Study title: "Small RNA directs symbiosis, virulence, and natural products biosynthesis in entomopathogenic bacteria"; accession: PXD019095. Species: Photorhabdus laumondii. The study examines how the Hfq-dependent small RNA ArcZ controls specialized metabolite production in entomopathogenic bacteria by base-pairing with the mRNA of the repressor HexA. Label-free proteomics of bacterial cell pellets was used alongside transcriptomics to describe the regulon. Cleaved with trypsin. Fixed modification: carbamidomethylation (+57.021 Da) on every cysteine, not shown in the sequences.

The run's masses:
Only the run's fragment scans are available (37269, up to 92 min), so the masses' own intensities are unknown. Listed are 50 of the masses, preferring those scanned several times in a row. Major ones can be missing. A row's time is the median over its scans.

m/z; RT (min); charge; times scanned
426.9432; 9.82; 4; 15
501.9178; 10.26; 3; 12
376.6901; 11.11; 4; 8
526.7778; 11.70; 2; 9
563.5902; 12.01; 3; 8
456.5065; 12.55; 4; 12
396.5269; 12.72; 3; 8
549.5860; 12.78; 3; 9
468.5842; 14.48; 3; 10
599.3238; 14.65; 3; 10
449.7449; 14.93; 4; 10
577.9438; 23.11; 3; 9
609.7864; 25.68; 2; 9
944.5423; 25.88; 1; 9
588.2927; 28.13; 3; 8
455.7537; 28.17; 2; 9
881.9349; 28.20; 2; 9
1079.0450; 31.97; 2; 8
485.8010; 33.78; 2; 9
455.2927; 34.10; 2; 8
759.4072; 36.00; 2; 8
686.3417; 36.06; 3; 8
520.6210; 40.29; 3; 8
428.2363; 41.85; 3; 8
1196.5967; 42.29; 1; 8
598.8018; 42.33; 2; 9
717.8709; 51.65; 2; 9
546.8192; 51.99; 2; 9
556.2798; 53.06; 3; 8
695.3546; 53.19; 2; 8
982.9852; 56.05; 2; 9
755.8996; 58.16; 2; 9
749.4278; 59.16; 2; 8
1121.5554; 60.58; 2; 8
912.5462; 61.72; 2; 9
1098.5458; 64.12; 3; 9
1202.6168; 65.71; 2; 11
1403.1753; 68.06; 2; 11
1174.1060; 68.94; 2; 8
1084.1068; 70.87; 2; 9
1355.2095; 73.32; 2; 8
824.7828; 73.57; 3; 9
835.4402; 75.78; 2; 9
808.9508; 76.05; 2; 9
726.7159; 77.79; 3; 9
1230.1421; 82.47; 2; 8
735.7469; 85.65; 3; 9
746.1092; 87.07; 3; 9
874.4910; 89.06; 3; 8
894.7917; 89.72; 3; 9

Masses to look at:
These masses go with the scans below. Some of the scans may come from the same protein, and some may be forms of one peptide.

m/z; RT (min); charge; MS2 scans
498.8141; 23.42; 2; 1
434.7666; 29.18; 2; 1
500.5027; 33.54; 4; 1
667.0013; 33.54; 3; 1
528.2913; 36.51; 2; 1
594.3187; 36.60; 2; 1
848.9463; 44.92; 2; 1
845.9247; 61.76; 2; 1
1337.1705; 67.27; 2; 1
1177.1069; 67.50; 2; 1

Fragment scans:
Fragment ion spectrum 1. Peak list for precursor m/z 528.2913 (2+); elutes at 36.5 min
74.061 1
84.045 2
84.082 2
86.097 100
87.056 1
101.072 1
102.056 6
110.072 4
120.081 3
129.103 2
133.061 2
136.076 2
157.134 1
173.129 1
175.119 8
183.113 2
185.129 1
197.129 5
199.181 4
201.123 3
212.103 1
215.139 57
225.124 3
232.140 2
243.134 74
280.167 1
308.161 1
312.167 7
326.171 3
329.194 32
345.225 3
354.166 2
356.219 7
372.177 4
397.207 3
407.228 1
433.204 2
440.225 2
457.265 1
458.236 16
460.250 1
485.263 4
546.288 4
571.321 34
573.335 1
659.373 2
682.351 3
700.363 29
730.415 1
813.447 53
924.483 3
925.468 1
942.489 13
Peak labels: [(86.10, "immonium L/I"), (243.13, "b2"), (215.14, "a2"), (813.45, "y7"), (571.32, "y5"), (329.19, "y3"), (700.36, "y6"), (458.24, "y4"), (942.49, "y8"), (175.12, "y1"), (356.22, "b3"), (312.17, "y3-NH3"), (102.06, "immonium E"), (485.26, "b4"), (372.18, "int. ELE"), (682.35, "y6-H2O"), (924.48, "y8-H2O"), (225.12, "b2-H2O"), (397.21, "int. IEPG"), (440.23, "y4-H2O"), (354.17, "int. ELE-H2O"), (84.05, "immonium E-H2O"), (232.14, "y2"), (925.47, "y8-NH3"), (407.23, "y7 2+"), (457.27, "a4")]
Candidates: {"IELEIEPGR": "99%"}
Source protein: Diaminopimelate decarboxylase (lysA, A0A6L9JTP0)

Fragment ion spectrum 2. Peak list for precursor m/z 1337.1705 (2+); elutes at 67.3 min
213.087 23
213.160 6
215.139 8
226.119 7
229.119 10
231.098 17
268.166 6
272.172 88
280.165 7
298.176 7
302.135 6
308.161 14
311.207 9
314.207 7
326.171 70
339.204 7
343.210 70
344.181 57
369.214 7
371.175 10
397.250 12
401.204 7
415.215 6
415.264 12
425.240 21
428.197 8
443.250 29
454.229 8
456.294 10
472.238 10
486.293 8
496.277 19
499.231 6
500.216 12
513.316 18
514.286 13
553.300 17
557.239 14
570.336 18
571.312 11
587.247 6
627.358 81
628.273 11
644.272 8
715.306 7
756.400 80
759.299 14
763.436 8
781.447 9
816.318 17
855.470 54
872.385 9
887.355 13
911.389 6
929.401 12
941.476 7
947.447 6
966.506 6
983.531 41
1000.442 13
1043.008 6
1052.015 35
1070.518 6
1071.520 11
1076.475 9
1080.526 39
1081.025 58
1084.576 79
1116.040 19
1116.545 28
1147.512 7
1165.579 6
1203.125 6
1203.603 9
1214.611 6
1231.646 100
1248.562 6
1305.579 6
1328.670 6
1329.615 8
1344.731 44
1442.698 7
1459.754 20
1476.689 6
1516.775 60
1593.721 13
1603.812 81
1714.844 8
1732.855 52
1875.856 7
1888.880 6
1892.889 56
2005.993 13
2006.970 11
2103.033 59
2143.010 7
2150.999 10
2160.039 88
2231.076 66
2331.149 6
Peak labels: [(1231.65, "y12"), (2160.04, "y21"), (272.17, "y2"), (1603.81, "y16"), (627.36, "y7"), (756.40, "y8"), (1084.58, "y11"), (326.17, "b3-H2O"), (343.21, "y3"), (2231.08, "y22"), (1516.78, "y15"), (2103.03, "y20"), (1081.03, "y21 2+ 13C"), (344.18, "b3"), (1892.89, "y18"), (855.47, "y9"), (1732.86, "y17"), (1344.73, "y13"), (983.53, "y10"), (1080.53, "y21 2+"), (1052.02, "y20 2+"), (443.25, "b4"), (1116.55, "y22 2+ 13C"), (213.09, "b2-H2O"), (425.24, "b4-H2O"), (1459.75, "y14"), (496.28, "b5-H2O"), (1116.04, "y22 2+"), (513.32, "y5"), (570.34, "y6"), (231.10, "b2"), (553.30, "b6-H2O"), (514.29, "b5"), (500.22, "int. PLCE"), (571.31, "b6"), (1071.52, "y21-H2O 2+"), (456.29, "y4"), (229.12, "int. DI"), (371.18, "int. PLC"), (781.45, "b8"), (1714.84, "y17-H2O"), (215.14, "int. TL"), (428.20, "int. GPLC"), (644.27, "int. PLCESG"), (763.44, "b8-H2O"), (1329.62, "b13"), (486.29, "a5"), (1442.70, "b14"), (1875.86, "y18-NH3"), (339.20, "int. AGPL"), (2143.01, "b21-H2O"), (226.12, "int. AGP"), (941.48, "b9"), (314.21, "int. TLV"), (268.17, "int. GPL"), (587.25, "int. PLCES"), (1165.58, "y23 2+"), (966.51, "y10-NH3"), (1070.52, "b10"), (1043.01, "y20-H2O 2+"), (213.16, "int. LV")]
Candidates: {"ETLVAGPLCESGDIFTQVEGGGIAPR": "99%"}
Source protein: Diaminopimelate decarboxylase (lysA, A0A6L9JTP0)

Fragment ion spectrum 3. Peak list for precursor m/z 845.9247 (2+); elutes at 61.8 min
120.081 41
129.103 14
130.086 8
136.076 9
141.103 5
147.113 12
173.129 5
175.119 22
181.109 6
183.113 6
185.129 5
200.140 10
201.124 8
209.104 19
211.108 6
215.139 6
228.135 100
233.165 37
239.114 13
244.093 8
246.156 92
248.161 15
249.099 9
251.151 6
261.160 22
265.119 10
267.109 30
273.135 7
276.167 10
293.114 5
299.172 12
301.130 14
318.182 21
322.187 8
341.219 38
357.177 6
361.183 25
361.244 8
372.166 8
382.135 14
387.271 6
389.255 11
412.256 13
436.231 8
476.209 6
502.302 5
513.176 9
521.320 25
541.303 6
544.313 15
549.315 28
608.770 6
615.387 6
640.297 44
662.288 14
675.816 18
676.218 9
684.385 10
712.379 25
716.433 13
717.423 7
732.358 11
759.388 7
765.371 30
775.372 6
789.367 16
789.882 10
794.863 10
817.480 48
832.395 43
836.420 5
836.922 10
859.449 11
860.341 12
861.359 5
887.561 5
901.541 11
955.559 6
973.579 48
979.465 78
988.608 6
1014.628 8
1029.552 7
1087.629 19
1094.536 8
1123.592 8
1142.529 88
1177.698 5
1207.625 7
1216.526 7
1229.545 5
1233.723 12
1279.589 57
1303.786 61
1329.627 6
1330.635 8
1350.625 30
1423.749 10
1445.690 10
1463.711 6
Peak labels: [(228.14, "b2"), (246.16, "y2"), (1142.53, "y9"), (979.47, "y8"), (1279.59, "y10"), (640.30, "y10 2+"), (832.40, "y7"), (120.08, "immonium F"), (341.22, "b3"), (1350.63, "y11"), (549.32, "b5"), (712.38, "b6"), (361.18, "y3"), (521.32, "a5"), (175.12, "y1"), (318.18, "int. FGL"), (209.10, "int. AH"), (675.82, "y11 2+"), (662.29, "y5"), (301.13, "int. HY"), (412.26, "b4"), (299.17, "int. NIA"), (732.36, "y12 2+"), (859.45, "b7"), (684.39, "a6"), (1445.69, "b12"), (200.14, "a2"), (836.92, "p-H2O 2+"), (136.08, "immonium Y"), (372.17, "int. AHY"), (322.19, "int. IAH"), (436.23, "int. NIAH"), (273.14, "int. HY-CO"), (1029.55, "b9"), (1463.71, "y12"), (775.37, "y6"), (211.11, "b2-NH3"), (476.21, "y4"), (181.11, "int. AH-CO"), (185.13, "int. IA")]
Candidates: {"INIAHYFGLWDDAR": "99%"}
Source protein: Diaminopimelate decarboxylase (lysA, A0A6L9JTP0)
Further peaks fit a co-eluting peptide: HEDMYIAINELLTK (2+, m/z 845.43): y1 147.11, y2 248.16, b2 267.11, y3 361.24, b3 382.14, b4 513.18, y6 717.42, y8 901.54, y9 1014.63, y10 1177.70, b10 1216.53, b11 1329.63, y12 1423.75

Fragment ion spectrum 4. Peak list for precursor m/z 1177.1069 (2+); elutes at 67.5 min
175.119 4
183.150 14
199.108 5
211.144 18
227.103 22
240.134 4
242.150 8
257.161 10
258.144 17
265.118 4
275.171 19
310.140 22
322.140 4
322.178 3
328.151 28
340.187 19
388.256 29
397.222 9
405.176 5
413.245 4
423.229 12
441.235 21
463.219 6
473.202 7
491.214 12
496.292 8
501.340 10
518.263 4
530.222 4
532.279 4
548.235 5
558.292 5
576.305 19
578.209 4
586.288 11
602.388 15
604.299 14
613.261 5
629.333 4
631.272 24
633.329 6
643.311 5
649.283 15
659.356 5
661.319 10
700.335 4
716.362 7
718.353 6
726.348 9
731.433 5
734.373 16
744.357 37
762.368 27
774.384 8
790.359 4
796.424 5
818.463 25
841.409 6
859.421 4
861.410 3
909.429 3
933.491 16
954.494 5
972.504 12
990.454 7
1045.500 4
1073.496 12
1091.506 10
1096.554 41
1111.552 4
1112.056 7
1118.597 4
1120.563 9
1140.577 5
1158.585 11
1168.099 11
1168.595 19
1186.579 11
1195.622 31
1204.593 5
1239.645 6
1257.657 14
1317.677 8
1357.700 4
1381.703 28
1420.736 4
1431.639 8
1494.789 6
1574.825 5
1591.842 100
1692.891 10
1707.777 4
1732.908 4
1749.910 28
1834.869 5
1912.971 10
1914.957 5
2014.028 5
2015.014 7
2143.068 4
Peak labels: [(1591.84, "y13"), (1096.55, "y9"), (744.36, "b7-H2O"), (1195.62, "y10"), (388.26, "y3"), (328.15, "int. PET"), (1381.70, "y11"), (1749.91, "y15"), (762.37, "b7"), (818.46, "y7"), (310.14, "int. PET-H2O"), (227.10, "int. PE"), (441.24, "b4"), (340.19, "b3"), (576.31, "a5"), (1168.60, "p-NH3 2+"), (275.17, "y2"), (211.14, "b2"), (258.14, "y2-NH3"), (933.49, "y8"), (734.37, "a7"), (602.39, "y5"), (649.28, "int. PETYGT"), (1257.66, "b11"), (604.30, "b5"), (183.15, "a2"), (972.50, "b9"), (423.23, "b4-H2O"), (491.21, "int. PETY"), (1158.59, "b10"), (586.29, "b5-H2O"), (1168.10, "p-H2O 2+"), (1692.89, "y14"), (1912.97, "y16"), (661.32, "b6"), (501.34, "y4"), (257.16, "y2-H2O"), (397.22, "int. PLW"), (1120.56, "y19 2+"), (774.38, "int. PLWVYD"), (496.29, "int. PLWV"), (242.15, "int. IQ"), (1112.06, "y19-NH3 2+"), (2015.01, "y17 13C"), (633.33, "a6"), (841.41, "b8-H2O"), (1239.65, "b11-H2O"), (1494.79, "y12"), (548.24, "int. PETYG"), (1574.83, "y13-NH3"), (796.42, "y13 2+"), (1140.58, "b10-H2O"), (199.11, "int. TP"), (643.31, "b6-H2O"), (731.43, "y6"), (954.49, "b9-H2O"), (1834.87, "b16-H2O"), (2014.03, "y17"), (659.36, "int. PLWVY"), (322.14, "int. TYG"), (265.12, "int. TY"), (859.42, "b8"), (1111.55, "y19-H2O 2+"), (413.25, "a4"), (2143.07, "y18"), (322.18, "b3-H2O")]
Candidates: {"LPETYGTPLWVYDSETIIQK": "99%"}
Source protein: Diaminopimelate decarboxylase (lysA, A0A6L9JTP0)

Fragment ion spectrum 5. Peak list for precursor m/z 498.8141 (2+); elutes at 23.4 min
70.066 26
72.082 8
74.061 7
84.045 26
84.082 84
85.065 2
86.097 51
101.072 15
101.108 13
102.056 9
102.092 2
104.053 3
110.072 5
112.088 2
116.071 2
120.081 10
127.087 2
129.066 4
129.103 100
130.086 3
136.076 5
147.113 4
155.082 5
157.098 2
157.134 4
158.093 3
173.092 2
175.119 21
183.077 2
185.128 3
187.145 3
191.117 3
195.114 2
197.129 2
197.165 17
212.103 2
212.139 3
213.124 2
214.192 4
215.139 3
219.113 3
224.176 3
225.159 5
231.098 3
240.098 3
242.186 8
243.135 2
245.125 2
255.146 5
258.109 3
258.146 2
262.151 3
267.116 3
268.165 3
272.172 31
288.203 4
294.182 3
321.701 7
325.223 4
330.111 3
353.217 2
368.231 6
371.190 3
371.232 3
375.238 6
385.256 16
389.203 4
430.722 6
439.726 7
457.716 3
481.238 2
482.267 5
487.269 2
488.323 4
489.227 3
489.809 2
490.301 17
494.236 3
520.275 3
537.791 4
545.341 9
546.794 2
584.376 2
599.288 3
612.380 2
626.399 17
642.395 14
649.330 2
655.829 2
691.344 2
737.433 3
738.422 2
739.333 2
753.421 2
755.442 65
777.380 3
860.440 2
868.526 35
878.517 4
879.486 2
Peak labels: [(84.08, "immonium K-NH3"), (755.44, "y6"), (86.10, "immonium L/I"), (868.53, "y7"), (84.05, "immonium E-H2O"), (70.07, "immonium P"), (175.12, "y1"), (490.30, "p-NH3 2+"), (626.40, "y5"), (385.26, "y3"), (101.07, "immonium Q"), (101.11, "a1"), (102.06, "immonium E"), (242.19, "b2"), (368.23, "y3-NH3"), (225.16, "b2-NH3"), (214.19, "a2"), (288.20, "y2"), (224.18, "b2-H2O"), (371.23, "b3"), (737.43, "y6-H2O"), (371.19, "int. IEQ"), (158.09, "y1-NH3"), (353.22, "b3-H2O"), (112.09, "immonium R-NH3"), (738.42, "y6-NH3"), (489.81, "p-H2O 2+")]
Candidates: {"KIEQLPLR": "99%"}
Source protein: Diaminopimelate decarboxylase (lysA, A0A6L9JTP0)
Further peaks fit a co-eluting peptide: KPNHTAQTITEQPGLLSR (4+, m/z 498.52): y2 262.15, y3 375.24, y4 488.32, y5 545.34, y6 642.40

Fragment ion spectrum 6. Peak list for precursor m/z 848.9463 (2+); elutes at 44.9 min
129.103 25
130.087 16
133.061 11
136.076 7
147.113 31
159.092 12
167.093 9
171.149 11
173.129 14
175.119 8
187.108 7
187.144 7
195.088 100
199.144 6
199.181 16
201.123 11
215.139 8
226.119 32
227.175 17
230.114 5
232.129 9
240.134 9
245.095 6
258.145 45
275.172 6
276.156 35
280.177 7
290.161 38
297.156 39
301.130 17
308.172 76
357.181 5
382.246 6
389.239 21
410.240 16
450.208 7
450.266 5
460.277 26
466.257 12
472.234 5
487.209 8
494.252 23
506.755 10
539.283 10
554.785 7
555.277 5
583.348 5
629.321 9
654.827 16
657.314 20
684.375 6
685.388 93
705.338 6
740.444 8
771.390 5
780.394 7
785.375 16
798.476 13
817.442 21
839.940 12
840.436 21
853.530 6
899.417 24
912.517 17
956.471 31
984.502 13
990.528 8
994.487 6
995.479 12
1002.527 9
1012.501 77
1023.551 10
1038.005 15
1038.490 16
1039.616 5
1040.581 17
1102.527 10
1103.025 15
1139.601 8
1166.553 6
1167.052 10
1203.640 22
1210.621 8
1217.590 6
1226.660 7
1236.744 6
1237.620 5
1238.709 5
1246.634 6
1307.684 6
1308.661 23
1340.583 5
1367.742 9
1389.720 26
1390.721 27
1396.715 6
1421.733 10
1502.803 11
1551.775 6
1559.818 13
Peak labels: [(195.09, "b2"), (685.39, "y6"), (1012.50, "b8"), (308.17, "b3"), (258.15, "y2-H2O"), (297.16, "int. PQA"), (290.16, "b3-H2O"), (276.16, "y2"), (226.12, "int. PQ"), (147.11, "y1"), (1390.72, "y11 13C"), (1389.72, "y11"), (460.28, "y4"), (129.10, "y1-H2O"), (899.42, "b7"), (1308.66, "b11"), (494.25, "b4"), (1203.64, "y10"), (840.44, "p-NH3 2+"), (389.24, "y3"), (657.31, "b5"), (912.52, "y8"), (1040.58, "y9"), (410.24, "int. LPQA"), (130.09, "y1-NH3"), (785.38, "b6"), (654.83, "b11 2+"), (984.50, "a8"), (1559.82, "y13"), (798.48, "y7"), (466.26, "a4"), (159.09, "immonium W"), (995.48, "b8-NH3"), (839.94, "p-H2O 2+"), (1502.80, "y12"), (506.76, "b8 2+"), (539.28, "int. PQAIE"), (1023.55, "y9-NH3"), (1421.73, "b12"), (629.32, "a5"), (167.09, "a2"), (136.08, "immonium Y"), (450.21, "b7 2+"), (280.18, "a3"), (994.49, "b8-H2O"), (1237.62, "b10"), (555.28, "b9 2+")]
Candidates: {"HGIWYQNLPQAIEK": "99%"}
Source protein: Diaminopimelate decarboxylase (lysA, A0A6L9JTP0)

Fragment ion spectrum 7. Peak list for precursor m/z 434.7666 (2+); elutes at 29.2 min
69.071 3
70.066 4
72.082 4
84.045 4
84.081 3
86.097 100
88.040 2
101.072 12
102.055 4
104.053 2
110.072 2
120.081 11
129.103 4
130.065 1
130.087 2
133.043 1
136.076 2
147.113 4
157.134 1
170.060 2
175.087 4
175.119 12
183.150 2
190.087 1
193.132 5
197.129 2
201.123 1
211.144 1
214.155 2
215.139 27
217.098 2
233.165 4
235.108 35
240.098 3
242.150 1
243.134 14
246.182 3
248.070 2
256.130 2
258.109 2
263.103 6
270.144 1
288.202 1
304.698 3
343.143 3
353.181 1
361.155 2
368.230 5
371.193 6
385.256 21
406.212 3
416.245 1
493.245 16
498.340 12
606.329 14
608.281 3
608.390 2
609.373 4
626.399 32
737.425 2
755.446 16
Compared with scan 5, the neutral mass is about 128.10 Da lighter. Shared peaks include scan 5's y1, y2, y3, y5 and y6. Moved by the same mass: scan 5's b3 to 243.13 (b2 here).
Peak labels: [(86.10, "immonium L/I"), (626.40, "y5"), (215.14, "a2"), (385.26, "y3"), (755.45, "y6"), (243.13, "b2"), (175.12, "y1"), (498.34, "y4"), (101.07, "immonium Q"), (371.19, "b3"), (368.23, "y3-NH3"), (609.37, "y5-NH3"), (70.07, "immonium P"), (102.06, "immonium E"), (84.05, "immonium E-H2O"), (240.10, "int. EQ-H2O"), (214.16, "int. QL-CO"), (737.43, "y6-H2O"), (258.11, "int. EQ"), (183.15, "int. LP-CO"), (211.14, "int. LP"), (288.20, "y2"), (353.18, "b3-H2O"), (242.15, "int. QL")]
Candidates: {"IEQLPLR": "99%"}
Source protein: Diaminopimelate decarboxylase (lysA, A0A6L9JTP0)

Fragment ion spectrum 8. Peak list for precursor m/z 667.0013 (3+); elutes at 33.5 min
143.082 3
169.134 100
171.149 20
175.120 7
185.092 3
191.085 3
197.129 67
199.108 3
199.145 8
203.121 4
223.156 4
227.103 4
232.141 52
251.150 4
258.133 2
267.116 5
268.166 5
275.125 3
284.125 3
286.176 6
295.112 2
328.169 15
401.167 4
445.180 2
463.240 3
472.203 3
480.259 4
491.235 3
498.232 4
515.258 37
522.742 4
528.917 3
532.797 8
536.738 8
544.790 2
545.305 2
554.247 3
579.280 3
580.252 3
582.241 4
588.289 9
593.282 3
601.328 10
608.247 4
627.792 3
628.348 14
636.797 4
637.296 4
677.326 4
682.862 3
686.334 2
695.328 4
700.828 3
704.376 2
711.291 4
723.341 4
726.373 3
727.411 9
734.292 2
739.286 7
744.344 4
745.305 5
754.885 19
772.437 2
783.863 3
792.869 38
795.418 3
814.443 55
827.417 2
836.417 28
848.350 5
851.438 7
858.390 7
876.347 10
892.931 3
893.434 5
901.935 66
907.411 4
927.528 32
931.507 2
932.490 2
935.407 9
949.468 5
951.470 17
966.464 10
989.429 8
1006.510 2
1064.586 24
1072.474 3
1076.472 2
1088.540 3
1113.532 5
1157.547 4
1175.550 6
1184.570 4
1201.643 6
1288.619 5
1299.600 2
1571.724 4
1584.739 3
Peak labels: [(169.13, "a2"), (197.13, "b2"), (901.94, "y16 2+"), (814.44, "y8"), (232.14, "y2"), (515.26, "y5"), (927.53, "y9"), (836.42, "y15 2+"), (1064.59, "y10"), (754.89, "y14 2+"), (951.47, "y17 2+"), (328.17, "b3"), (628.35, "y6"), (601.33, "y11 2+"), (727.41, "y7"), (935.41, "b8"), (536.74, "b9 2+"), (532.80, "y10 2+"), (175.12, "y1"), (1201.64, "y11"), (267.12, "int. MY-CO"), (893.43, "y16-H2O 2+ 13C"), (251.15, "int. HI"), (637.30, "b11 2+ 13C"), (636.80, "b11 2+"), (498.23, "y5-NH3"), (677.33, "b12-H2O 2+"), (907.41, "a8"), (223.16, "int. HI-CO"), (892.93, "y16-H2O 2+"), (593.28, "b10 2+"), (627.79, "b11-H2O 2+"), (284.13, "int. PAD"), (726.37, "y13 2+"), (463.24, "a4"), (275.13, "int. HH"), (682.86, "y12 2+"), (491.24, "b4"), (1072.47, "b9"), (445.18, "int. GSYH"), (258.13, "y5 2+"), (686.33, "b12 2+"), (827.42, "y15-H2O 2+"), (295.11, "int. MY")]
Candidates: {"PVMYGSYHHISVLPADGR": "99%"}
Source protein: Diaminopimelate decarboxylase (lysA, A0A6L9JTP0)

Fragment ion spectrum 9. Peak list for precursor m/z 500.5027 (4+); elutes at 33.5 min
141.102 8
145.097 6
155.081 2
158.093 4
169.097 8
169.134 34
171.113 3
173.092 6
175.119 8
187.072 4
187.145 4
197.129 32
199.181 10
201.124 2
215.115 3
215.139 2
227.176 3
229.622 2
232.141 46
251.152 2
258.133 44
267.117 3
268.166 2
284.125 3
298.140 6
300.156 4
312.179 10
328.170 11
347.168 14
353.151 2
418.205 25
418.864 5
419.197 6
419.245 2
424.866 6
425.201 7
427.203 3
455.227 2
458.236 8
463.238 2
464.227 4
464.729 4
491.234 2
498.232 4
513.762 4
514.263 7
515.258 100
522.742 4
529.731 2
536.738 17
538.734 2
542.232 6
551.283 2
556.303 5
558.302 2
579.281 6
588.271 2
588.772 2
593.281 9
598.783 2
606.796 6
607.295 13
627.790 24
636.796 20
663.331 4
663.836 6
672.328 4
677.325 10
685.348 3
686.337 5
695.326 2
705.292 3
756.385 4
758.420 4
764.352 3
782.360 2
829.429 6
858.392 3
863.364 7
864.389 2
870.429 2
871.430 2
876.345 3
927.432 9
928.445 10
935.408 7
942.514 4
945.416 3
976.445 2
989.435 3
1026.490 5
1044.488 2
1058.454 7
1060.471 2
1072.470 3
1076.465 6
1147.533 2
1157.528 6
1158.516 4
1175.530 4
The same neutral mass as scan 8, at another charge and at about the same time. The peaks in common include that scan's b9 2+, b10 2+, b11 2+, b12 2+, y1, y2, y5 and y5 2+.
Peak labels: [(515.26, "y5"), (232.14, "y2"), (258.13, "y5 2+"), (169.13, "a2"), (197.13, "b2"), (418.21, "y4"), (627.79, "b11-H2O 2+"), (636.80, "b11 2+"), (536.74, "b9 2+"), (347.17, "y3"), (328.17, "b3"), (677.33, "b12-H2O 2+"), (593.28, "b10 2+"), (175.12, "y1"), (141.10, "int. PA-CO"), (169.10, "int. PA"), (425.20, "b11 3+ 13C"), (935.41, "b8"), (424.87, "b11 3+"), (686.34, "b12 2+"), (498.23, "y5-NH3"), (158.09, "y1-NH3"), (187.07, "int. AD"), (284.13, "int. PAD"), (1072.47, "b9"), (215.12, "y2-NH3"), (201.12, "int. IS"), (251.15, "int. HI"), (463.24, "a4"), (1044.49, "a9"), (491.23, "b4")]
Candidates: {"PVMYGSYHHISVLPADGR": "99%"}
Source protein: Diaminopimelate decarboxylase (lysA, A0A6L9JTP0)

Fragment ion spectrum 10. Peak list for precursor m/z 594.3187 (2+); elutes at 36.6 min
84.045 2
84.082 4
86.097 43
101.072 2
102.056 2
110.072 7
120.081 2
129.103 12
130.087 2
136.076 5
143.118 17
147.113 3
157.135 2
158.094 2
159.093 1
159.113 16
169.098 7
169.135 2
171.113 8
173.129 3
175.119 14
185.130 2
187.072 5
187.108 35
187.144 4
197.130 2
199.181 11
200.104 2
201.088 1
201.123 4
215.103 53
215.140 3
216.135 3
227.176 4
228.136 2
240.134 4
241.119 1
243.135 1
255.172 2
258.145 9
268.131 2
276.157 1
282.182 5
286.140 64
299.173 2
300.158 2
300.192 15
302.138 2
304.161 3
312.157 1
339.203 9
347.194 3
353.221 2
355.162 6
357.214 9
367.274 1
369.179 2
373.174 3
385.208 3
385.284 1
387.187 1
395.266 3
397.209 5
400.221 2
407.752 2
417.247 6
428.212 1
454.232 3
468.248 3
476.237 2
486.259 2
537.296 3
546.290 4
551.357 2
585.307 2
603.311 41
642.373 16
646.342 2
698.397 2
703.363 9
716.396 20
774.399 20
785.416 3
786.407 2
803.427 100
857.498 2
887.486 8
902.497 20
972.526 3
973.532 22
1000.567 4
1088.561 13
Peak labels: [(803.43, "y7"), (286.14, "b3"), (215.10, "b2"), (86.10, "immonium L/I"), (603.31, "y5"), (187.11, "a2"), (973.53, "y9"), (716.40, "y6"), (902.50, "y8"), (143.12, "int. AV-CO"), (300.19, "int. VSL"), (175.12, "y1"), (1088.56, "y10"), (258.15, "a3"), (357.21, "a4"), (171.11, "int. AV"), (417.25, "y3"), (187.07, "int. DA"), (282.18, "int. VSL-H2O"), (546.29, "y4"), (201.12, "int. SL"), (373.17, "int. DAVS"), (173.13, "int. SL-CO"), (304.16, "y2"), (385.21, "b4"), (785.42, "y7-H2O"), (215.14, "int. EI-CO"), (454.23, "b5-H2O"), (84.05, "immonium E-H2O"), (268.13, "b3-H2O"), (400.22, "y3-NH3"), (300.16, "int. LGE"), (786.41, "y7-NH3"), (102.06, "immonium E"), (158.09, "y1-NH3"), (387.19, "int. SLGE"), (243.14, "int. EI")]
Candidates: {"VDAVSLGEIER": "99%"}
Source protein: Diaminopimelate decarboxylase (lysA, A0A6L9JTP0)

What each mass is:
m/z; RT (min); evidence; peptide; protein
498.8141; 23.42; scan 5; KIEQLPLR; lysA
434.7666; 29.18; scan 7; IEQLPLR; lysA
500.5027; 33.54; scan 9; PVMYGSYHHISVLPADGR; lysA
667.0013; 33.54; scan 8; PVMYGSYHHISVLPADGR; lysA
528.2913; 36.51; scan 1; IELEIEPGR; lysA
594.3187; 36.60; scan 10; VDAVSLGEIER; lysA
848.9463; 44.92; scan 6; HGIWYQNLPQAIEK; lysA
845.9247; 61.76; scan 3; INIAHYFGLWDDAR; lysA
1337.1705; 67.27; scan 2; ETLVAGPLCESGDIFTQVEGGGIAPR; lysA
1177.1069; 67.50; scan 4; LPETYGTPLWVYDSETIIQK; lysA

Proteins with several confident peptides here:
- Scans 1, 2, 3, 4, 5, 6, 7, 8, 9 and 10: 9 peptides of Diaminopimelate decarboxylase (lysA, A0A6L9JTP0). These scans cover residues 25-44, 77-87, 169-182, 244-257, 268-276 and 313-364 of its 431 residues.